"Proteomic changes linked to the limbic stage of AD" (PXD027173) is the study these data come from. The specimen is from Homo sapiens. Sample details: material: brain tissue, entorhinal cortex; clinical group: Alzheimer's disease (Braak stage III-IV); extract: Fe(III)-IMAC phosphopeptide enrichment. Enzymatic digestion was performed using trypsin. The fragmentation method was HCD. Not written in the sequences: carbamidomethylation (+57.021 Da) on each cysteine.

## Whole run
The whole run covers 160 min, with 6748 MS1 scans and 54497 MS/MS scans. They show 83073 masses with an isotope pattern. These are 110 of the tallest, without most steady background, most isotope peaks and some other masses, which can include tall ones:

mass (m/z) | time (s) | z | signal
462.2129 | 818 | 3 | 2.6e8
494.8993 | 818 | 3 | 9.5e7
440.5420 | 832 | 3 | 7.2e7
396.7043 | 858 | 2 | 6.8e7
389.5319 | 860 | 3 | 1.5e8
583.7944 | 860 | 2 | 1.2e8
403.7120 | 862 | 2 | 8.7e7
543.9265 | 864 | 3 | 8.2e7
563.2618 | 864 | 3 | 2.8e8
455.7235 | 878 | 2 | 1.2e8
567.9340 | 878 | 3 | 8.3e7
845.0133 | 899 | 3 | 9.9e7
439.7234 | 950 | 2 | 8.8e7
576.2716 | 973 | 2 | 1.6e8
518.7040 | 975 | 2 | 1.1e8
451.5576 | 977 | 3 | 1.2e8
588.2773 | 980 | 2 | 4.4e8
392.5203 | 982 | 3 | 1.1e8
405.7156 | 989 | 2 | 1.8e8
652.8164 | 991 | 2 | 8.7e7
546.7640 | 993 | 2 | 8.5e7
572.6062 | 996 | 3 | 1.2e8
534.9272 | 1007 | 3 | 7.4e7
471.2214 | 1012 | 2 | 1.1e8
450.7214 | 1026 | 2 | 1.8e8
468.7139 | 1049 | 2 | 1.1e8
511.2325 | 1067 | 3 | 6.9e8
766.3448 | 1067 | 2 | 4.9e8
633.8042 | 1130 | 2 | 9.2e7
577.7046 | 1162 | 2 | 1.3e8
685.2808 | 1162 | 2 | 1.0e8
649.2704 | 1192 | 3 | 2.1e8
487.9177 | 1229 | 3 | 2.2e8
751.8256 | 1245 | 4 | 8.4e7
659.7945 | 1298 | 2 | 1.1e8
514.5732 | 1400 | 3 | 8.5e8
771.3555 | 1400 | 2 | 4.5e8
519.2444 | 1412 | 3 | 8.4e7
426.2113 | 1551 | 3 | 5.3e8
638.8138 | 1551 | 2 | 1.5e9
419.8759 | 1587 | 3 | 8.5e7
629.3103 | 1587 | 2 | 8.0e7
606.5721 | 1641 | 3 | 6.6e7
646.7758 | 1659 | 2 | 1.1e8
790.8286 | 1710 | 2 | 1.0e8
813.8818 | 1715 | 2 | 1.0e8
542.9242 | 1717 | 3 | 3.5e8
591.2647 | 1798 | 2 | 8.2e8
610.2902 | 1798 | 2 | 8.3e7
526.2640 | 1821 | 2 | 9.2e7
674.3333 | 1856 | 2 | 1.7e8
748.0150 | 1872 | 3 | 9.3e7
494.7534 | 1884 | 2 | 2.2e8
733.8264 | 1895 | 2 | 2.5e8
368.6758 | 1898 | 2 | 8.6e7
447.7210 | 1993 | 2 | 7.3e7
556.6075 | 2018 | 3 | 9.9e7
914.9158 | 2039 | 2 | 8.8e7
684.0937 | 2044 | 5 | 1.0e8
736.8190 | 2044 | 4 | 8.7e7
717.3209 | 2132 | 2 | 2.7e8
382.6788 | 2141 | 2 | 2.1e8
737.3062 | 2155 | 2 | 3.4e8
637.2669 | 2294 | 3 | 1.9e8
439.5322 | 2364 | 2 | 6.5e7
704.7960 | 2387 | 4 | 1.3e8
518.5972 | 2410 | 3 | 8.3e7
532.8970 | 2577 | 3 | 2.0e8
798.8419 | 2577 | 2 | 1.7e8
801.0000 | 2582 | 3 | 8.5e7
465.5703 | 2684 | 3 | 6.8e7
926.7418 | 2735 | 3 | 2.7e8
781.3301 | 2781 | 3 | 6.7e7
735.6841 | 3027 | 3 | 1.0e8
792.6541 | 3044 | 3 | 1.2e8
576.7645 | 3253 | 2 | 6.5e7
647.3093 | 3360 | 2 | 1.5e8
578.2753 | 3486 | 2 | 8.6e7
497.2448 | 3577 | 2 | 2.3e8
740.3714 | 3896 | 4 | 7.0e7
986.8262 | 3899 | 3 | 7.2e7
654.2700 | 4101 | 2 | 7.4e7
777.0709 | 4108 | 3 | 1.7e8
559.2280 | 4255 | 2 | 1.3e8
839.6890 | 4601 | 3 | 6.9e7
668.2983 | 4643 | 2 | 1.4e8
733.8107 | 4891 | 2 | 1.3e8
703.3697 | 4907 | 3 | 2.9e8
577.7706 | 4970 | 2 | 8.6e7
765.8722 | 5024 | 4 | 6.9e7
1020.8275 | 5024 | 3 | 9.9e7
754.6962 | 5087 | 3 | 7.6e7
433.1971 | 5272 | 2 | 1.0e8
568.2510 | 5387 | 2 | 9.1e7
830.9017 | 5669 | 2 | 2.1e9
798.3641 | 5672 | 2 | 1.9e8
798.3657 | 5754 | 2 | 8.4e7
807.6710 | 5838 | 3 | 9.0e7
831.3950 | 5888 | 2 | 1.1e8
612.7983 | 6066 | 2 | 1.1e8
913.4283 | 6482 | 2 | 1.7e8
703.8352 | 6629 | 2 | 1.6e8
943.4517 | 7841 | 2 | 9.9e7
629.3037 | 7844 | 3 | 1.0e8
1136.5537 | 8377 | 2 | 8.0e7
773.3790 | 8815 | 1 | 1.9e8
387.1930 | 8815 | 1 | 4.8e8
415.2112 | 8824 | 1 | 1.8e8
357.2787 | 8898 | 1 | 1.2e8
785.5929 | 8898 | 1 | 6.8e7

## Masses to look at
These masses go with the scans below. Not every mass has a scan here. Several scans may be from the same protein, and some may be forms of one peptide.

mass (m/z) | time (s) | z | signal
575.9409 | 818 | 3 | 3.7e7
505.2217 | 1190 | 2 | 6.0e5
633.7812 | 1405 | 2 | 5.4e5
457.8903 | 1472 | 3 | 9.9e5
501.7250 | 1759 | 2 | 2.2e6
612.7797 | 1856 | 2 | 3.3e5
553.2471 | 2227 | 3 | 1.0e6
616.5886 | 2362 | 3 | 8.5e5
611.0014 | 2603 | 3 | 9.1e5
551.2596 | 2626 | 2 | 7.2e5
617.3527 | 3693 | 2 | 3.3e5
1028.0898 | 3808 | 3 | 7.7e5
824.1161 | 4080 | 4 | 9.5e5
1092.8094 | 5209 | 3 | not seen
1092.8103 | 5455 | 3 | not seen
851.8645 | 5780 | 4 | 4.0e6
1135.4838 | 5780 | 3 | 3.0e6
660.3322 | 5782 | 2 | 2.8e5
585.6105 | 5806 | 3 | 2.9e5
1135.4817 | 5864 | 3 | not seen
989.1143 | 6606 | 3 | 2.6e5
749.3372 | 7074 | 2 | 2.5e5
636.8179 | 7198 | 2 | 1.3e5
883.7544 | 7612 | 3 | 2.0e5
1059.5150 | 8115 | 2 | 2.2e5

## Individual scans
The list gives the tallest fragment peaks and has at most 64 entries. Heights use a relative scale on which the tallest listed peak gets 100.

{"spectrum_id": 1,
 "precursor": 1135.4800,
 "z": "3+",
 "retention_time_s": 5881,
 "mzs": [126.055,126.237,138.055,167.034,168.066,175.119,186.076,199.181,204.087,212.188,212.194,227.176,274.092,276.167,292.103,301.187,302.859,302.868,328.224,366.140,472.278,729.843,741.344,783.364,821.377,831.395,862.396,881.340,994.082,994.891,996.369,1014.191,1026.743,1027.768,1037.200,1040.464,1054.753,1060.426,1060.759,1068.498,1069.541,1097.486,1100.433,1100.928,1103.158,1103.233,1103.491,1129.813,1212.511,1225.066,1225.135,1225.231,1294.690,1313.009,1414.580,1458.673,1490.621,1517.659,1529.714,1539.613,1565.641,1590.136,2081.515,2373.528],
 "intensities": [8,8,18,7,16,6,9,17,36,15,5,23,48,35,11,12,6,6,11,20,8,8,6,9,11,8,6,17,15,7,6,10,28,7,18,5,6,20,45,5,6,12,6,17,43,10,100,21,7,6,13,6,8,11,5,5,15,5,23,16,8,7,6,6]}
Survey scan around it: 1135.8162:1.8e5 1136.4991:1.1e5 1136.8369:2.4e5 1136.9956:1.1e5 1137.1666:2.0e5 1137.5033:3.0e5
Peak labels: y1 175.119 | a2 199.181 | b2 227.176 | y2 276.167 | b3 328.224 | y8 821.377 | y19++ 1100.433 | precursor-NH3+++ 1129.813 | y11 1212.511 | y13 1414.580
Sequence: LLTPDEIKQS[Phospho]PDEFCHSDFEDASQGSDTR
Probability correct: 75%
Other candidates: LLT[Phospho]PDEIKQSPDEFCHSDFEDASQGSDTR - 15%
Too few site-determining ions to place the modification firmly.

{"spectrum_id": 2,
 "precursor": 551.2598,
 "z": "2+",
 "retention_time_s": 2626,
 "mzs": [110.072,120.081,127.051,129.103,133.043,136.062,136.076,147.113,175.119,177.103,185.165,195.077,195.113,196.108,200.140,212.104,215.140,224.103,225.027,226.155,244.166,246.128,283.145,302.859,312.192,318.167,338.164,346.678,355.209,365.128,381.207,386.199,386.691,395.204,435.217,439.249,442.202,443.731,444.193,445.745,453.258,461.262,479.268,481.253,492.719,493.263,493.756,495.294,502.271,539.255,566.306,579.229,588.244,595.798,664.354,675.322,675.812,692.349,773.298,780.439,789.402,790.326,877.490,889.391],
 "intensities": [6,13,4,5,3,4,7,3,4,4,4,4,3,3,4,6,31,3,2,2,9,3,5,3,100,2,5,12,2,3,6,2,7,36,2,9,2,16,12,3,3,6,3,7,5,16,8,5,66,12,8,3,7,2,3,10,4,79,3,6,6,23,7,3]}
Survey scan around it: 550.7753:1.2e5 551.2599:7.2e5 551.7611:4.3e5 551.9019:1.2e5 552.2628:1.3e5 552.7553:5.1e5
Peak labels: b2-H3PO4 127.051 | int. PP 195.113 | int. PN 212.104 | y2 215.140 | b3-H3PO4 224.103 | b2 225.027 | y3 312.192 | b7-H3PO4++ 346.678 | int. PTR 355.209 | b8-H3PO4++ 395.204 | y8++ 439.249 | b9-H3PO4++ 443.731 | b8++ 444.193 | b5-H3PO4 481.253 | b9++ 492.719 | precursor-H3PO4++ 502.271 | int. PTRPN 566.306 | b5 579.229 | b7-H3PO4 692.349 | b7-NH3 773.298 | y7 780.439 | b8-H3PO4 789.402 | b7 790.326 | y8 877.490
Sequence: GS[Phospho]PTRPNPPV
Probability correct: 99%

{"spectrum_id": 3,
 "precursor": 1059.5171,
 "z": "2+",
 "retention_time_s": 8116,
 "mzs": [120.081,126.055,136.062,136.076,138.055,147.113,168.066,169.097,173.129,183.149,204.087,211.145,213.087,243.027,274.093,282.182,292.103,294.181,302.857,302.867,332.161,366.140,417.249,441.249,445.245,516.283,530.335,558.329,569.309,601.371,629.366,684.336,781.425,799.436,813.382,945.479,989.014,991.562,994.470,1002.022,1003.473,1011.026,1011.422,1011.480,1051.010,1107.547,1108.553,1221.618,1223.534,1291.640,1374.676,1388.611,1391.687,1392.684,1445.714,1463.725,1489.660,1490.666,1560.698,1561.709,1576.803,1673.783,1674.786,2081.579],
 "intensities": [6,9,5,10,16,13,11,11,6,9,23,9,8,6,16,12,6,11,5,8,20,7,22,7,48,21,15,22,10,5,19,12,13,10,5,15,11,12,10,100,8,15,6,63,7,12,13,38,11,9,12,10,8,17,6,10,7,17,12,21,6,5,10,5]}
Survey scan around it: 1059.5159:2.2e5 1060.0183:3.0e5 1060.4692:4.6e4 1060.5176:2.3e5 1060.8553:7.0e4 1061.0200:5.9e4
Peak labels: imm. F 120.081 | imm. Y 136.076 | y1 147.113 | int. PA 169.097 | a2 183.149 | b2 211.145 | b3 282.182 | y2 294.181 | int. PAY 332.161 | a4 417.249 | y3 441.249 | b4 445.245 | int. PAYLA 516.283 | a5 530.335 | b5 558.329 | y4 569.309 | a6 601.371 | b6 629.366 | y5 684.336 | b8-H3PO4 799.436 | y6 813.382 | b9 994.470 | y8 1011.480 | precursor-NH3++ 1051.010 | b10 1107.547 | b10 iso1 1108.553 | y10 1221.618 | y11 1388.611 | y12-H3PO4 1391.687 | y12 1489.660 | y13 1560.698 | y13 iso1 1561.709 | y14 1673.783 | y14 iso1 1674.786
Sequence: LPAYLATS[Phospho]PIPTEDQFFK
Probability correct: 98%

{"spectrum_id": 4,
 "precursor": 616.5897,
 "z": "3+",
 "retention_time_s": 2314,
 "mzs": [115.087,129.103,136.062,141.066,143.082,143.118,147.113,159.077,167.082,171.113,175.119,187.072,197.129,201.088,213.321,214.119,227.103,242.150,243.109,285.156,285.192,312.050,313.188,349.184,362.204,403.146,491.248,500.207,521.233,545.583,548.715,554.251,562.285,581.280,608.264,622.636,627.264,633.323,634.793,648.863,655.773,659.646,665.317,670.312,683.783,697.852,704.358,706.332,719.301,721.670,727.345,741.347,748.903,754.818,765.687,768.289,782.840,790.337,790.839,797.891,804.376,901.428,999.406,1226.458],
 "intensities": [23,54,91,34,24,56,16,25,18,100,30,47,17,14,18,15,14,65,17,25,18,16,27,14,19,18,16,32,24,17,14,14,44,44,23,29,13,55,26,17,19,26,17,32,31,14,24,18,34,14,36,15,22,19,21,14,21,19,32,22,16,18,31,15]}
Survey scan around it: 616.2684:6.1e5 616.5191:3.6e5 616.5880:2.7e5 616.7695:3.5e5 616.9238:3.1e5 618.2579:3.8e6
Peak labels: a2 143.118 | b2 171.113 | y1 175.119 | int. AAA 214.119 | b3 242.150 | int. AAAA 285.156 | a4 285.192 | b4 313.188 | y9++ 500.207 | y5 581.280 | y14-H3PO4++ 683.783 | y15-H3PO4++ 719.301 | y16-H3PO4++ 754.818 | y15++ 768.289 | y17-H3PO4++ 790.337 | y17-H3PO4++ iso1 790.839 | y8-H3PO4 804.376 | y9-H3PO4 901.428 | y9 999.406
Sequence: VAAAAGSGPS[Phospho]PPGS[Phospho]PGHDR
Probability correct: 65%
Other candidates: VAAAAGS[Phospho]GPSPPGS[Phospho]PGHDR - 35%
Too few site-determining ions to place the modification firmly.

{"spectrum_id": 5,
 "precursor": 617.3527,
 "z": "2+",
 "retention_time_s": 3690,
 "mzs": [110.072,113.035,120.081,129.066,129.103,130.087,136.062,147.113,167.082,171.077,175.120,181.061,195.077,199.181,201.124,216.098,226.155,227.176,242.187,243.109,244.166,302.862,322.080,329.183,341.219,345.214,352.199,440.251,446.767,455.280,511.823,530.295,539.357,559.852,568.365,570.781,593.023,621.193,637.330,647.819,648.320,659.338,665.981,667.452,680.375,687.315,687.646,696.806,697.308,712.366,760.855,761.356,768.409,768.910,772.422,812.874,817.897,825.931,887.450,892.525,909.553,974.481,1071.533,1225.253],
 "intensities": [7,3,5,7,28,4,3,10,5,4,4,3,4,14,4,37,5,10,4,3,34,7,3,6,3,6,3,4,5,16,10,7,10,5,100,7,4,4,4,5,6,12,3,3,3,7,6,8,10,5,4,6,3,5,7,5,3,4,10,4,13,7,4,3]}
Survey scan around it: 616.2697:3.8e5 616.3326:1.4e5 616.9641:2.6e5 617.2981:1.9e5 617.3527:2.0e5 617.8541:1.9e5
Peak labels: y1-H2O 129.103 | y1-NH3 130.087 | y1 147.113 | a2 199.181 | b2 227.176 | y2-H2O 242.187 | b3 341.219 | y8-H3PO4++ 455.280 | y9-H3PO4++ 511.823 | y5-H3PO4 539.357 | precursor-H3PO4++ 568.365 | y5 637.330 | y6-H3PO4 667.452 | y8-H3PO4 909.553
Sequence: LLNQKPLS[Phospho]LK
Probability correct: 99%

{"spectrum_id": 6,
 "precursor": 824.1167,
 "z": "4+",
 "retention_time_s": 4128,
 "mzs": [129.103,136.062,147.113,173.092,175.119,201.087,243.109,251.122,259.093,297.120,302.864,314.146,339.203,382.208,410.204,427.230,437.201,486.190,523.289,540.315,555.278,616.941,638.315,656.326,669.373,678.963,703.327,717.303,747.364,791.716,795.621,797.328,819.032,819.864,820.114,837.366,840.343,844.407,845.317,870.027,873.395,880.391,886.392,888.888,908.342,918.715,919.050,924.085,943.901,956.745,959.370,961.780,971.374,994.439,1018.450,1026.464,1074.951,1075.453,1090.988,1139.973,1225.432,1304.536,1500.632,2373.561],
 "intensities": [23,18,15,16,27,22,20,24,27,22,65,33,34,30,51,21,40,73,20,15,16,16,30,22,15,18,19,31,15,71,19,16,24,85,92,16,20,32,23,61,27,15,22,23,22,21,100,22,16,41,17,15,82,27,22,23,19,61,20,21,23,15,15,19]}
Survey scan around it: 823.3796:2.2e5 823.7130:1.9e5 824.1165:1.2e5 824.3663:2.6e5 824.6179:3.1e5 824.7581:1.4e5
Peak labels: y1 175.119 | b2 243.109 | b3-NH3 297.120 | b3 314.146 | b4-NH3 410.204 | b4 427.230 | b5-NH3 523.289 | b5 540.315 | b6-H2O 669.373 | precursor-NH3++++ 819.864 | precursor-NH3++++ iso1 820.114 | y15++ 888.888 | y24+++ 918.715 | y19++ 1074.951
Sequence: QNALLFAEEEDGEAGAEDKRSQEET[Phospho]PGHR
Probability correct: 65%
Other candidates: QNALLFAEEEDGEAGAEDKRS[Phospho]QEETPGHR - 20%
Too few site-determining ions to place the modification firmly.

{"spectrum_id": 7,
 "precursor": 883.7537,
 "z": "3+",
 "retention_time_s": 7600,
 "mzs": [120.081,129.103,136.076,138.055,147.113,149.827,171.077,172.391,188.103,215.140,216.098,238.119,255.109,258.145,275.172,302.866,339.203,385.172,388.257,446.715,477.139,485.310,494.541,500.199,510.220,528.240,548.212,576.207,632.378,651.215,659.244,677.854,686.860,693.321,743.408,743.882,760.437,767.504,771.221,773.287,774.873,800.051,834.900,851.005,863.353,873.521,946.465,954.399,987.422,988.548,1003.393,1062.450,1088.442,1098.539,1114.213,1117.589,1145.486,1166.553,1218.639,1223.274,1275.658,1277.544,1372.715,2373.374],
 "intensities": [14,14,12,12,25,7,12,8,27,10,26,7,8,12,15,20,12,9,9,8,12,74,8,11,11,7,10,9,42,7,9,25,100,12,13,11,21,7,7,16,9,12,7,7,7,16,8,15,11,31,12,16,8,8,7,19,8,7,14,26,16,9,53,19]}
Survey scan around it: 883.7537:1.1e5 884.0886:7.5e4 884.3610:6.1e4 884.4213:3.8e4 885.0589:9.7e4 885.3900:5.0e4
Peak labels: imm. F 120.081 | y1-H2O 129.103 | y1 147.113 | a2 188.103 | int. TL 215.140 | b2 216.098 | y2-NH3 258.145 | y2 275.172 | int. PIQ 339.203 | int. PGTE 385.172 | y3 388.257 | int. PS[Phospho]PD 477.139 | y4 485.310 | int. PGTED 500.199 | int. PS[Phospho]PDV 576.207 | y5 632.378 | y12-H2O++ 677.854 | y12++ 686.860 | b7-H3PO4 693.321 | y6-NH3 743.408 | y13++ 743.882 | y6 760.437 | b7-H2O 773.287 | y7 873.521 | b9-H2O 987.422 | y8 988.548 | b10 1062.450 | y9 1117.589 | b11-H2O 1145.486 | y10 1218.639 | y11 1275.658 | b12 1277.544 | y12 1372.715
Sequence: NTPS[Phospho]PDVTLGTNPGTEDIQFPIQK
Probability correct: 95%

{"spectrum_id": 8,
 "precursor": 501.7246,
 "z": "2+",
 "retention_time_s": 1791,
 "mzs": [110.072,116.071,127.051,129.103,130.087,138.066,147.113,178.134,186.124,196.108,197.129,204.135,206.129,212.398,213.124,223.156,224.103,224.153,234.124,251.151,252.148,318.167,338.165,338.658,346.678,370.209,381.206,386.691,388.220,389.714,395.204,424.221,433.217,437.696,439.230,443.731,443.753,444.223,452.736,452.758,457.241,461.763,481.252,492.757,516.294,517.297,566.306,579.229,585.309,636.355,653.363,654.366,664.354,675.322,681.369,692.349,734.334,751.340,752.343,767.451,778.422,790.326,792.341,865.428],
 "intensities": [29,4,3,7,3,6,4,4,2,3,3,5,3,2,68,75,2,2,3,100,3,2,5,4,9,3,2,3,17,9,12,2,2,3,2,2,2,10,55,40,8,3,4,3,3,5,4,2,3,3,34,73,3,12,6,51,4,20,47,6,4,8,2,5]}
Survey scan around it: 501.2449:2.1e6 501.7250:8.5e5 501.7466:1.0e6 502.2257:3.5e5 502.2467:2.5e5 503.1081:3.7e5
Compared with scan 2, this peptide measures about 99.07 Da lighter. Recurring here: that scan's b5 and b7. Moved by the same mass, divided by the ion's charge: that scan's y2 to 116.071 (y1 here), y3 to 213.124 (y2 here), y7 to 681.369 (y6 here), y8 to 778.422 (y7 here), y8++ to 389.714 (y7++ here).
Peak labels: y1 116.071 | b2-H3PO4 127.051 | y2 213.124 | b3-H3PO4 224.103 | b7-H3PO4++ 346.678 | y7++ 389.714 | b8-H3PO4++ 395.204 | y4 424.221 | precursor-H3PO4++ 452.736 | b5-H3PO4 481.252 | int. PTRPN 566.306 | b5 579.229 | y6 681.369 | b7-H3PO4 692.349 | y7 778.422 | b7 790.326
Sequence: GS[Phospho]PTRPNPP
Probability correct: 99%

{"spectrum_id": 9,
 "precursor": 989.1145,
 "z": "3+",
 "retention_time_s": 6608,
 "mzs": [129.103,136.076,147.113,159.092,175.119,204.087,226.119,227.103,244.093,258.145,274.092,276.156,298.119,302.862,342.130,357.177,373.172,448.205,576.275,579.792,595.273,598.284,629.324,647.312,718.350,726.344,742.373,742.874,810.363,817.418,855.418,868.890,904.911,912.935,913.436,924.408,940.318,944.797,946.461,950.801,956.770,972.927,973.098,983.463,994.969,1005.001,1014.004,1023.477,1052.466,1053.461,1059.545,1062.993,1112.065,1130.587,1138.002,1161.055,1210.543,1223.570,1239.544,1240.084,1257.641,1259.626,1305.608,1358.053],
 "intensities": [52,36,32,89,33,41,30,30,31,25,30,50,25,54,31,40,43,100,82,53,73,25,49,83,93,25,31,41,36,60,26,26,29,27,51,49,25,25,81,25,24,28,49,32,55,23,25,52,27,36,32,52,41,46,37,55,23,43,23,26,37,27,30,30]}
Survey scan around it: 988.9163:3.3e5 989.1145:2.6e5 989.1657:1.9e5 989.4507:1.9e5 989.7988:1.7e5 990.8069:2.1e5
Peak labels: y1 175.119 | b3-H2O 226.119 | int. GSL 258.145 | b4 373.172 | y6 576.275 | b6 598.284 | y7 647.312 | y8 718.350 | b7 726.344 | y9 817.418 | y10 946.461 | y11 1059.545 | y12 1130.587 | y25-NH3++ 1239.544 | y13 1259.626
Sequence: VSGEPQQSGDGSLS[Phospho]PQAEAIEVAAGESAGR with an M+1 precursor
Probability correct: 70%
Other candidates: VSGEPQQSGDGS[Phospho]LSPQAEAIEVAAGESAGR with an M+1 precursor - 15%; VSGEPQQS[Phospho]GDGSLSPQAEAIEVAAGESAGR with an M+1 precursor - 10%
Too few site-determining ions to place the modification firmly.

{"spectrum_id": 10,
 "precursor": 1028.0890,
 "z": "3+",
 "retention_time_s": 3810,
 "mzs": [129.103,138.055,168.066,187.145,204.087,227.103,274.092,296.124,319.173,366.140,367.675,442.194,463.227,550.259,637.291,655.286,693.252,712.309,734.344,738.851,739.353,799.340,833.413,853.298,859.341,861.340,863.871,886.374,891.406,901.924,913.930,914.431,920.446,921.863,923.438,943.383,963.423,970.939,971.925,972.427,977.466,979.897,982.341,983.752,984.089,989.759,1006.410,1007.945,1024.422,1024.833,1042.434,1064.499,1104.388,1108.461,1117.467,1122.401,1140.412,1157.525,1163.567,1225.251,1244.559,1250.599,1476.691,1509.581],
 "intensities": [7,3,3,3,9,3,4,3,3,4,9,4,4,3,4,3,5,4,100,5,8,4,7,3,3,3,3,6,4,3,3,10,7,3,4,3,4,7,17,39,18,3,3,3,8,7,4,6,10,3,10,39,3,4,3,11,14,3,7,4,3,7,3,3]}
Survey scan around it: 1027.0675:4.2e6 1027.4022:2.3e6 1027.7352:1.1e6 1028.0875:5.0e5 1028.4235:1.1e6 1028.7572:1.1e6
Peak labels: int. PE 227.103 | y3 319.173 | y8++ 367.675 | b4-H3PO4 442.194 | y5 463.227 | y6 550.259 | y7 637.291 | int. PTTS[Phospho]PE 693.252 | y8 734.344 | y16++ 738.851 | y16++ iso1 739.353 | y9 833.413 | b7 853.298 | y18-H2O++ 863.871 | y10 920.446 | y20++ 971.925 | y11 977.466 | b8 982.341 | b10-H3PO4 1042.434 | y12 1064.499 | b10-H2O 1122.401 | b10 1140.412 | y13 1163.567 | y14 1250.599 | y16 1476.691
Sequence: EDKS[Phospho]PSEESAPTTS[Phospho]PESVSGSVPSSGSSGR
Probability correct: 75%
Other candidates: EDKS[Phospho]PSEESAPTT[Phospho]SPESVSGSVPSSGSSGR - 10%; EDKS[Phospho]PSEESAPT[Phospho]TSPESVSGSVPSSGSSGR - 5%; EDKSPS[Phospho]EESAPTTS[Phospho]PESVSGSVPSSGSSGR - 5%
Too few site-determining ions to place the modification firmly.

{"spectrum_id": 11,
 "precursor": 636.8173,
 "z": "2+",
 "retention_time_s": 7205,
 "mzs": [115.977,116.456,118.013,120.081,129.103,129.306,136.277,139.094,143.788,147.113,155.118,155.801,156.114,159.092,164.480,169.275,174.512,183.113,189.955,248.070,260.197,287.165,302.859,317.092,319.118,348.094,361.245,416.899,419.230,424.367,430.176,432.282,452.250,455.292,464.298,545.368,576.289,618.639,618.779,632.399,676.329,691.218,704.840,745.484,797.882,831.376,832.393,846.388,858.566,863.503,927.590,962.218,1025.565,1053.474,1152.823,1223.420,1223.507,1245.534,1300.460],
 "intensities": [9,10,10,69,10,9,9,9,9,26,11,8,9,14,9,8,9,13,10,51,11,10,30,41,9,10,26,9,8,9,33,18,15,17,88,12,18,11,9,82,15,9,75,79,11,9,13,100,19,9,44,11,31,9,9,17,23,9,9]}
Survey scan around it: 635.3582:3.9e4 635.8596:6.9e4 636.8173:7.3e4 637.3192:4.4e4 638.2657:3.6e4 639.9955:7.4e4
Peak labels: y1-H2O 129.103 | y1 147.113 | b2 248.070 | y2 260.197 | b3-H3PO4 317.092 | y3 361.245 | b4-H3PO4 430.176 | y4 432.282 | y9-H3PO4++ 464.298 | y5 545.368 | y6 632.399 | y7 745.484 | y8 858.566 | y9-H3PO4 927.590 | y9 1025.565
Sequence: SCS[Phospho]LLSLATIK
Probability correct: 99%

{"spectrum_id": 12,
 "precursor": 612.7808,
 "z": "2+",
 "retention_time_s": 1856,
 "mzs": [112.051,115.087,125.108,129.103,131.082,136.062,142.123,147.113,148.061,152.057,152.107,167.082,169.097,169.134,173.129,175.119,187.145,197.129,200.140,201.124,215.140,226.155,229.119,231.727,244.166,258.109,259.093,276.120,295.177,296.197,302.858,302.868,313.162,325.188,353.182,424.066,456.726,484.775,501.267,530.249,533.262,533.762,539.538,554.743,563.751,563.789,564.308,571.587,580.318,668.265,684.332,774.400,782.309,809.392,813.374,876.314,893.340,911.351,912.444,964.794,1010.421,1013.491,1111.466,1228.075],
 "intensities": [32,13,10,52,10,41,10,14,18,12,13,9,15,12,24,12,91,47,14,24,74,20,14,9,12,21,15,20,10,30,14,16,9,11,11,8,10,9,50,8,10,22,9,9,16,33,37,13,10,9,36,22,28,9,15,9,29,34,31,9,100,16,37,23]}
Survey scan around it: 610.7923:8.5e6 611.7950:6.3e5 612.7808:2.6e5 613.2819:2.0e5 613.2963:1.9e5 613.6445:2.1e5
Peak labels: y1 148.061 | int. TV-CO 173.129 | a2 187.145 | b2-H2O 197.129 | int. TV 201.124 | b2 215.140 | int. PK 226.155 | int. VE 229.119 | y2-H2O 258.109 | y2-NH3 259.093 | y2 276.120 | b3-H2O 296.197 | y8-H3PO4++ 456.726 | y4 501.267 | b9-H2O++ 530.249 | precursor-H3PO4++ 563.789 | y5 668.265 | y6-H3PO4 684.332 | y6 782.309 | y7-H3PO4 813.374 | y7-H2O 893.340 | y7 911.351 | y8-H3PO4 912.444 | y8 1010.421 | y9-H3PO4 1013.491 | y9 1111.466
Sequence: LTVENS[Phospho]PKQE
Probability correct: 99%

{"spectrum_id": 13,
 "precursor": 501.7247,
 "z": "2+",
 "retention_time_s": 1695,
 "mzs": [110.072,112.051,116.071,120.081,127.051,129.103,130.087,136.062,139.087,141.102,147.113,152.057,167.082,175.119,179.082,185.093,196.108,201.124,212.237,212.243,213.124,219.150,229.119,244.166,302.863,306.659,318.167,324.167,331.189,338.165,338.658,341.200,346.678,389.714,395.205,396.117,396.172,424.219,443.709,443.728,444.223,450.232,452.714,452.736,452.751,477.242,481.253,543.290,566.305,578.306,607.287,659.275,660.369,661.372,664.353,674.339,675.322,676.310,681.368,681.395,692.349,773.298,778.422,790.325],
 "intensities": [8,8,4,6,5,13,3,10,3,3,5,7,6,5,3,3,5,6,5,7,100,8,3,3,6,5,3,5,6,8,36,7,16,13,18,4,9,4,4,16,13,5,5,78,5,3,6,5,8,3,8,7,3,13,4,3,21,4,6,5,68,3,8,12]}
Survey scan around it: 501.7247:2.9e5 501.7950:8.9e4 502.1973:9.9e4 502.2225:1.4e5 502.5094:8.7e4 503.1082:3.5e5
The same precursor as scan 8, but 2 min earlier. Shared peaks include that scan's b7, y1, y2, y4, y6, y7 and y7++.
Peak labels: y1 116.071 | b2-H3PO4 127.051 | y2 213.124 | b7-H3PO4++ 346.678 | y7++ 389.714 | b8-H3PO4++ 395.205 | y4 424.219 | precursor-H3PO4++ 452.736 | b5-H3PO4 481.253 | int. PTRPN 566.305 | b6-H3PO4 578.306 | y6 681.368 | b7-H3PO4 692.349 | b7-NH3 773.298 | y7 778.422 | b7 790.325
Sequence: GS[Phospho]PTRPNPP
Probability correct: 99%

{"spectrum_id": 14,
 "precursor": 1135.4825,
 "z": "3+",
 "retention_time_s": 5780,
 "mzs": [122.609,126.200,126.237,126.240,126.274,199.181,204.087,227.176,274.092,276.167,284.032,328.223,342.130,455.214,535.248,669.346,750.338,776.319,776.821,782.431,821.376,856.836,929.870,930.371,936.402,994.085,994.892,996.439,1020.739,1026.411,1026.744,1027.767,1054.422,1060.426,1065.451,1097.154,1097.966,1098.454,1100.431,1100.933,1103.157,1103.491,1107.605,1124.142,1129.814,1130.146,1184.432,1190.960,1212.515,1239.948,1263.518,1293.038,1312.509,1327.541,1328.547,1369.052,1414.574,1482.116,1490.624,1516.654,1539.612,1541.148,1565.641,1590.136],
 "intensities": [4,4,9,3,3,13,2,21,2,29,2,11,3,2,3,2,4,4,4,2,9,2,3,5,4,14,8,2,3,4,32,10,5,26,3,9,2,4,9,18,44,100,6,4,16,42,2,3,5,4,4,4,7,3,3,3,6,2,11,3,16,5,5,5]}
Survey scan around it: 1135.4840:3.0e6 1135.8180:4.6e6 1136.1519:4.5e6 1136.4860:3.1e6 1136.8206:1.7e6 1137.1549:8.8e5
Peak labels: a2 199.181 | b2 227.176 | y2 276.167 | b3 328.223 | int. PDE 342.130 | int. PDEI 455.214 | y5 535.248 | b6 669.346 | y7 750.338 | y14++ 776.319 | y14++ iso1 776.821 | b7 782.431 | y8 821.376 | y16++ 929.870 | y16++ iso1 930.371 | y9 936.402 | y26+++ 1026.411 | y10 1065.451 | y19++ 1100.431 | y19++ iso1 1100.933 | b10-H3PO4 1107.605 | precursor-NH3+++ 1129.814 | precursor-NH3+++ iso1 1130.146 | y11 1212.515 | y12 1327.541 | y12 iso1 1328.547 | y13 1414.574
Sequence: LLTPDEIKQS[Phospho]PDEFCHSDFEDASQGSDTR
Probability correct: 99%

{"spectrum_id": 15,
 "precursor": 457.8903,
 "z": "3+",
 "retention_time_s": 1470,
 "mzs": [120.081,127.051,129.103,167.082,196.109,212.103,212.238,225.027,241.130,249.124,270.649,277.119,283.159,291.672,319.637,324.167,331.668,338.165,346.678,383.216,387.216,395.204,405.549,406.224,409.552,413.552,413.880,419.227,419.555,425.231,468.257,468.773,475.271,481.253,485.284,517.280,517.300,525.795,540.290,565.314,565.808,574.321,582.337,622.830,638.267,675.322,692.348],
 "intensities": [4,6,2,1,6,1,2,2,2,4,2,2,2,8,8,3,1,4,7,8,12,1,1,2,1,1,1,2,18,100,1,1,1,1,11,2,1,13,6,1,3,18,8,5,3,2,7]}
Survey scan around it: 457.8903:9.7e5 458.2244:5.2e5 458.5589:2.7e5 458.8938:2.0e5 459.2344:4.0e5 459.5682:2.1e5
Compared with scan 2, the neutral mass is about 270.14 Da heavier. The peaks in common include scan 2's b2. Moved by the same mass, divided by the ion's charge: that scan's y2 to 485.284 (y4 here), y3 to 582.337 (y5 here), y8++ to 574.321 (y10++ here).
Peak labels: b2-H3PO4 127.051 | int. PN 212.103 | b2 225.027 | b5-H3PO4++ 241.130 | y5-NH3++ 283.159 | y5++ 291.672 | b7-H3PO4++ 346.678 | y10+++ 383.216 | b8-H3PO4++ 395.204 | precursor-H3PO4+++ 425.231 | y4-NH3 468.257 | y8++ 475.271 | b5-H3PO4 481.253 | y4 485.284 | y9-NH3++ 517.280 | y9++ 525.795 | y5-NH3 565.314 | y10-NH3++ 565.808 | y10++ 574.321 | y5 582.337 | b7-H3PO4 692.348
Sequence: GS[Phospho]PTRPNPPVRN
Probability correct: 99%

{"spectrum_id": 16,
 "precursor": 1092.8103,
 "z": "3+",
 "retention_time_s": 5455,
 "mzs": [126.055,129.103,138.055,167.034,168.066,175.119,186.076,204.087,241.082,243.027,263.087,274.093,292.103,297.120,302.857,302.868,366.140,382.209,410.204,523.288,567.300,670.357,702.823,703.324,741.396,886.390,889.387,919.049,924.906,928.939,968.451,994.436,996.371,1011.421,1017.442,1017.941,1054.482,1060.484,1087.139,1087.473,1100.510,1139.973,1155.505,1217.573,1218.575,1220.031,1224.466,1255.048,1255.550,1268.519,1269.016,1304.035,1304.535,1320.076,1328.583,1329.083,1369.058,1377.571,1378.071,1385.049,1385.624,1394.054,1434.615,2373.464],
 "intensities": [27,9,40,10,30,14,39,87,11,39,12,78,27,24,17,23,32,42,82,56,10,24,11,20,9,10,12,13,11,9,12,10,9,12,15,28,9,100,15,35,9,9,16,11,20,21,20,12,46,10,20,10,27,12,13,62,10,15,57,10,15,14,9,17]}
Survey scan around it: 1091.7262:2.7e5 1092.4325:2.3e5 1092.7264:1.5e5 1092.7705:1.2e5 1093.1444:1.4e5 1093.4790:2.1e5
Peak labels: y1 175.119 | b3 297.120 | a4 382.209 | b4 410.204 | b5 523.288 | y5 567.300 | b6 670.357 | y11++ 702.823 | b7 741.396 | y18-H3PO4++ 968.451 | y18++ 1017.442 | y18++ iso1 1017.941 | precursor-NH3+++ 1087.139 | precursor-NH3+++ iso1 1087.473 | y23-H3PO4++ 1255.048 | y22++ 1268.519 | y22++ iso1 1269.016 | y23++ 1304.035 | y23++ iso1 1304.535 | y24-H3PO4++ 1328.583 | y24-NH3++ 1369.058 | y24++ 1377.571
Sequence: [Gln->pyro-Glu]-QNALLFAEEEDGEAGAEDKRS[Phospho]QEETPGHR
Probability correct: 80%
Other candidates: [Gln->pyro-Glu]-QNALLFAEEEDGEAGAEDKRSQEET[Phospho]PGHR - 10%
Too few site-determining ions to place the modification firmly.

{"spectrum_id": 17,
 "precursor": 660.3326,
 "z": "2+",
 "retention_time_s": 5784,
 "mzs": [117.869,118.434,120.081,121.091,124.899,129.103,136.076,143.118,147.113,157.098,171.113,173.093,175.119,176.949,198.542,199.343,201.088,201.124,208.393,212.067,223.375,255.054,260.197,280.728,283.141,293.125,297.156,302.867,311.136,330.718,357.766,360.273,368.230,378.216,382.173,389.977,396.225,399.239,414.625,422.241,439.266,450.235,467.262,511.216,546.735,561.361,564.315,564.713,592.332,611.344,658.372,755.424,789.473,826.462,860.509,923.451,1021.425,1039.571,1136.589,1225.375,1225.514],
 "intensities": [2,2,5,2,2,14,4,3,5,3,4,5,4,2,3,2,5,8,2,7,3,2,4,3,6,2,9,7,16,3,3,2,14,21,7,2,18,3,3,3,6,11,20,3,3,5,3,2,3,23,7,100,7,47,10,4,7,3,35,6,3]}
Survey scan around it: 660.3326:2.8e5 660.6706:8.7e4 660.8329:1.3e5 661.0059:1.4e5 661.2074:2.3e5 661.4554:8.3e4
Peak labels: int. VA-CO 143.118 | int. VA 171.113 | y1 175.119 | b3-H3PO4 297.156 | y6++ 378.216 | b4-H3PO4 396.225 | b5-H3PO4 467.262 | b6-H3PO4 564.315 | precursor-H3PO4++ 611.344 | y5 658.372 | y6 755.424 | y7 826.462 | y9 1039.571
Sequence: LS[Phospho]NVAPPCILR
Probability correct: 95%

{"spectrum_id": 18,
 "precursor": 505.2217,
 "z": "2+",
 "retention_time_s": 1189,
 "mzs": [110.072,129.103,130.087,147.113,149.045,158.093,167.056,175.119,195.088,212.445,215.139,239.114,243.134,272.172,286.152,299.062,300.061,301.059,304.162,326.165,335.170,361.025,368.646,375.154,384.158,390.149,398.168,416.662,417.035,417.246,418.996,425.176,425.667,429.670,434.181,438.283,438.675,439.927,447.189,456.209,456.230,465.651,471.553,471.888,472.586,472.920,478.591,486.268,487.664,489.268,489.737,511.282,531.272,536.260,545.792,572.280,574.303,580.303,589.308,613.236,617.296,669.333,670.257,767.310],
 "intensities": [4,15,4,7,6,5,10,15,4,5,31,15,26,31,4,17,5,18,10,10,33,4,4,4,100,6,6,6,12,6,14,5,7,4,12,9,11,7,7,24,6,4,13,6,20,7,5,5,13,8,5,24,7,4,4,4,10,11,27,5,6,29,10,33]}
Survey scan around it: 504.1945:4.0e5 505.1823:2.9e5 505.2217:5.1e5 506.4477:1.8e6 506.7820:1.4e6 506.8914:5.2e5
Peak labels: y1-NH3 158.093 | y1 175.119 | a2 215.139 | b2 243.134 | y2 272.172 | y7-H3PO4++ 335.170 | y7-H2O++ 375.154 | y7++ 384.158 | precursor-H3PO4++ 456.230 | y6-H3PO4 572.280 | y5 613.236 | y7-H3PO4 669.333 | y6 670.257 | y7 767.310
Sequence: IEPGSSS[Phospho]PR
Probability correct: 70%
Other candidates: IEPGS[Phospho]SSPR - 15%; IEPGSS[Phospho]SPR - 10%
Too few site-determining ions to place the modification firmly.

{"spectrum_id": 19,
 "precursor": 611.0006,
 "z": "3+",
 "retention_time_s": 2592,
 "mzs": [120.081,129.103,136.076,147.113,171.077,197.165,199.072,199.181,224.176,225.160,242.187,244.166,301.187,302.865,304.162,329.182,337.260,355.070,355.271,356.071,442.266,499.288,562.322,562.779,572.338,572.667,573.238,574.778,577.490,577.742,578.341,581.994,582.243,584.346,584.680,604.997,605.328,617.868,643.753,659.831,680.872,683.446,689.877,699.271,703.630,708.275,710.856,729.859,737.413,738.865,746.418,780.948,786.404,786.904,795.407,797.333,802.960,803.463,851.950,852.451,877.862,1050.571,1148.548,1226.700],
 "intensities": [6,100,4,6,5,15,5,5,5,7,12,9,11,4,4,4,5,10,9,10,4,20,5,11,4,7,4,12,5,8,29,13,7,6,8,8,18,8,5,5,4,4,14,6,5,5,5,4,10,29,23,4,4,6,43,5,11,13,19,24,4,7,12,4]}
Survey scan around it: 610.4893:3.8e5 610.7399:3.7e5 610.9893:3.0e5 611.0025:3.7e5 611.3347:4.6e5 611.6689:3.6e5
Peak labels: y1-H2O 129.103 | y1 147.113 | b2-H2O 224.176 | b2-NH3 225.160 | b2 242.187 | y2 244.166 | y3 301.187 | int. GTAV 329.182 | b3-H2O 337.260 | b3 355.271 | y5 499.288 | y10++ 574.778 | precursor-H3PO4+++ 578.341 | precursor-H2O+++ 604.997 | precursor-NH3+++ 605.328 | b12-H3PO4++ 617.868 | y12++ 659.831 | b7 683.446 | y14-H3PO4++ 689.877 | y14-H2O++ 729.859 | y14++ 738.865 | y15-H3PO4++ 746.418 | y15-H2O++ 786.404 | y15-H2O++ iso1 786.904 | y15++ 795.407 | y16-H3PO4++ 802.960 | y16-H3PO4++ iso1 803.463 | y16++ 851.950 | y16++ iso1 852.451 | y10-H3PO4 1050.571 | y10 1148.548
Sequence: KLIGTAVPQRTS[Phospho]PTGPK
Probability correct: 90%
Other candidates: KLIGTAVPQRT[Phospho]SPTGPK - 10%
Too few site-determining ions to place the modification firmly.

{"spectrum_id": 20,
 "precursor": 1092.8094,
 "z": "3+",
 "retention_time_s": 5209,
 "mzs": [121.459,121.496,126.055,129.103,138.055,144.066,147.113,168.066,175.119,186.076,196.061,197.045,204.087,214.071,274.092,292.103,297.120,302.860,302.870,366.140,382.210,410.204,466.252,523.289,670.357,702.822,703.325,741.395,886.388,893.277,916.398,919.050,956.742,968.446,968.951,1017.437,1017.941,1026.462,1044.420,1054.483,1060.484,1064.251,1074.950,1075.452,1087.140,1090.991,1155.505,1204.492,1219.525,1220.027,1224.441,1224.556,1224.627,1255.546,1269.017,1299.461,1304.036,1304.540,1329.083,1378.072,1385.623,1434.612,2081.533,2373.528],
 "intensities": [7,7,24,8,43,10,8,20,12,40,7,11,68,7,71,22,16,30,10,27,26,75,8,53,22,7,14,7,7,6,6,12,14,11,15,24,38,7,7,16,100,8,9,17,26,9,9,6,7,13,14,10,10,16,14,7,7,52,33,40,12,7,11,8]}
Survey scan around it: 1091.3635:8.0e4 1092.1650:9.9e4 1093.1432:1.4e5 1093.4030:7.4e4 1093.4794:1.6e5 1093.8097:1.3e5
Peak labels: y1 175.119 | b3 297.120 | a4 382.210 | b4 410.204 | y4 466.252 | b5 523.289 | b6 670.357 | y11++ 702.822 | b7 741.395 | y18-H3PO4++ 968.446 | y18-H3PO4++ iso1 968.951 | y18++ 1017.437 | y18++ iso1 1017.941 | y19++ 1074.950 | y19++ iso1 1075.452 | precursor-NH3+++ 1087.140 | y22-H3PO4++ 1219.525 | y22-H3PO4++ iso1 1220.027 | y23++ 1304.036
Sequence: [Gln->pyro-Glu]-QNALLFAEEEDGEAGAEDKRSQEET[Phospho]PGHR
Probability correct: 70%
Other candidates: [Gln->pyro-Glu]-QNALLFAEEEDGEAGAEDKRS[Phospho]QEETPGHR - 20%
Too few site-determining ions to place the modification firmly.

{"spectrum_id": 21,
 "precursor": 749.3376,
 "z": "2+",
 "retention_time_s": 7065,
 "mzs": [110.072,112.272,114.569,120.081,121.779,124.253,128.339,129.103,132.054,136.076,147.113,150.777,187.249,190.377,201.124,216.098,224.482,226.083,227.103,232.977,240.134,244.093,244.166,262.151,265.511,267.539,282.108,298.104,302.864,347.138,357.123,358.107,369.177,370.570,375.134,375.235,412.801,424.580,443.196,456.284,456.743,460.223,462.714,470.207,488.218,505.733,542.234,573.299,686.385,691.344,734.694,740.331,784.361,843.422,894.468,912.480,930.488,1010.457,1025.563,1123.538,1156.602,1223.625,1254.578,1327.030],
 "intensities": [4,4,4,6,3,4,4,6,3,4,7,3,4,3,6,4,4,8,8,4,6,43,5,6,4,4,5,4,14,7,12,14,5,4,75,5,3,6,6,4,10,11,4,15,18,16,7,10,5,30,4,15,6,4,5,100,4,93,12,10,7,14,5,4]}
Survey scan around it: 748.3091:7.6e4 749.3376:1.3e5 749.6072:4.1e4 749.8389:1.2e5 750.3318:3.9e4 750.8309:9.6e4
Peak labels: int. LS 201.124 | a2 216.098 | b2-H2O 226.083 | int. PE 227.103 | b2 244.093 | y2 262.151 | a3 347.138 | b3-H2O 357.123 | b3-NH3 358.107 | b3 375.134 | y3 375.235 | y8-H3PO4++ 456.743 | a4 460.223 | b4-H2O 470.207 | b4 488.218 | y8++ 505.733 | y4 542.234 | y5-H3PO4 573.299 | y6-H3PO4 686.385 | precursor-H2O++ 740.331 | y6 784.361 | y8-H3PO4 912.480 | y8 1010.457 | y9-H3PO4 1025.563 | y9 1123.538 | y10-H3PO4 1156.602 | y10 1254.578
Sequence: QDMLPEIES[Phospho]LSR
Probability correct: 99%

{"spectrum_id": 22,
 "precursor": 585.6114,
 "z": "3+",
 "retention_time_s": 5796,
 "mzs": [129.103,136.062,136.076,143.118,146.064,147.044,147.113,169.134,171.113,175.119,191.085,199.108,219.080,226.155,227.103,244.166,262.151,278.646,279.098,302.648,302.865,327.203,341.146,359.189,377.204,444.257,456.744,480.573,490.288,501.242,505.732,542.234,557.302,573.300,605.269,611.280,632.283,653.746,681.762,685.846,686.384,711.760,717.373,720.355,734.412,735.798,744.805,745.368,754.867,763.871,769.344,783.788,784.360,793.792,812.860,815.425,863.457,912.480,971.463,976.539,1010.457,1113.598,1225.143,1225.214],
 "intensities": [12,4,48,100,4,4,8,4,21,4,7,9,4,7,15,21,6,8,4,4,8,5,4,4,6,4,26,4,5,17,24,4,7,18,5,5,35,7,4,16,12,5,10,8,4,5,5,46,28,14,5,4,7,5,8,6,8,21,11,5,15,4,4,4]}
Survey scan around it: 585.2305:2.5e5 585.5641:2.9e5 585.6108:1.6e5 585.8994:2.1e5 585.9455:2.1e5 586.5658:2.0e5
Compared with scan 21, the neutral mass is about 257.15 Da heavier. Shared peaks include scan 21's y2, y4, y6, y8 and y8++. Moved by the same mass: that scan's b2 to 501.242 (b4 here), b3 to 632.283 (b5 here), b4 to 745.368 (b6 here).
Peak labels: y1 175.119 | y2 262.151 | y4-H3PO4 444.257 | y8-H3PO4++ 456.744 | b4 501.242 | y8++ 505.732 | y4 542.234 | y5-H3PO4 573.300 | b5 632.283 | y6-H3PO4 686.384 | a6 717.373 | b6 745.368 | y6 784.360 | y7-H3PO4 815.425 | y8-H3PO4 912.480 | b8 971.463 | y8 1010.457
Sequence: TRQDMLPEIES[Phospho]LSR
Probability correct: 95%

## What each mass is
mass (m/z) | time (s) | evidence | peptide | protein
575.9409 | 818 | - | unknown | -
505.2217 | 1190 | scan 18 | IEPGSSS[Phospho]PR (site uncertain) | RALGPS1
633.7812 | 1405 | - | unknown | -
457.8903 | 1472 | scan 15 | GS[Phospho]PTRPNPPVRN | DPYSL3
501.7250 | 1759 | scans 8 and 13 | GS[Phospho]PTRPNPP | DPYSL3
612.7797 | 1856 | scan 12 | LTVENS[Phospho]PKQE | DENR
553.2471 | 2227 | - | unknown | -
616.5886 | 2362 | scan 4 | VAAAAGSGPS[Phospho]PPGS[Phospho]PGHDR (site uncertain) | PI4K2A
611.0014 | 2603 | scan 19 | KLIGTAVPQRTS[Phospho]PTGPK (site uncertain) | MAPRE3
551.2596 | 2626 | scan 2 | GS[Phospho]PTRPNPPV | DPYSL3
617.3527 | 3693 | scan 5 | LLNQKPLS[Phospho]LK | LRSAM1
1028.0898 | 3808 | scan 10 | EDKS[Phospho]PSEESAPTTS[Phospho]PESVSGSVPSSGSSGR (site uncertain) | RAD23A
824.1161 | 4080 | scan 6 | QNALLFAEEEDGEAGAEDKRSQEET[Phospho]PGHR (site uncertain) | VGF
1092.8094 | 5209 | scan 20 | [Gln->pyro-Glu]-QNALLFAEEEDGEAGAEDKRSQEET[Phospho]PGHR (site uncertain) | VGF
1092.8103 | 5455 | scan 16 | [Gln->pyro-Glu]-QNALLFAEEEDGEAGAEDKRS[Phospho]QEETPGHR (site uncertain) | VGF
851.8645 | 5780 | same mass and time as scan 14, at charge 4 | LLTPDEIKQS[Phospho]PDEFCHSDFEDASQGSDTR | KCTD16
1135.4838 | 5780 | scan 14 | LLTPDEIKQS[Phospho]PDEFCHSDFEDASQGSDTR | KCTD16
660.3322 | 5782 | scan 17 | LS[Phospho]NVAPPCILR | MAPRE3
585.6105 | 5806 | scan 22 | TRQDMLPEIES[Phospho]LSR | CDH20
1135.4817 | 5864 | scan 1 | LLTPDEIKQS[Phospho]PDEFCHSDFEDASQGSDTR (site uncertain) | KCTD16
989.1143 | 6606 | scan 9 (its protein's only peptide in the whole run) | VSGEPQQSGDGSLS[Phospho]PQAEAIEVAAGESAGR with an M+1 precursor (site uncertain) | CLIC6 (rests on one peptide)
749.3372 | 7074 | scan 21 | QDMLPEIES[Phospho]LSR | CDH20
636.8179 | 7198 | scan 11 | SCS[Phospho]LLSLATIK | LRSAM1
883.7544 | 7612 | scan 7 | NTPS[Phospho]PDVTLGTNPGTEDIQFPIQK | SUGP2
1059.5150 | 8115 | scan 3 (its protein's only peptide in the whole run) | LPAYLATS[Phospho]PIPTEDQFFK | LPIN2 (rests on one peptide)

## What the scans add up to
- Scans 2, 8, 13 and 15: 3 peptides of Dihydropyrimidinase-related protein 3 (DPYSL3, Q14195). These scans cover residues 521-532 of its 570 residues.
- Scans 5 and 11: 2 peptides of E3 ubiquitin-protein ligase LRSAM1 (LRSAM1, Q6UWE0). These scans cover residues 74-84 and 555-564 of its 723 residues.
- Scans 17 and 19: 2 peptides of Microtubule-associated protein RP/EB family member 3 (MAPRE3, Q9UPY8). These scans cover residues 151-167 and 175-185 of its 281 residues.
- Scans 21 and 22: 2 peptides of Cadherin-20 (CDH20, Q9HBT6). These scans cover residues 697-710 of its 801 residues.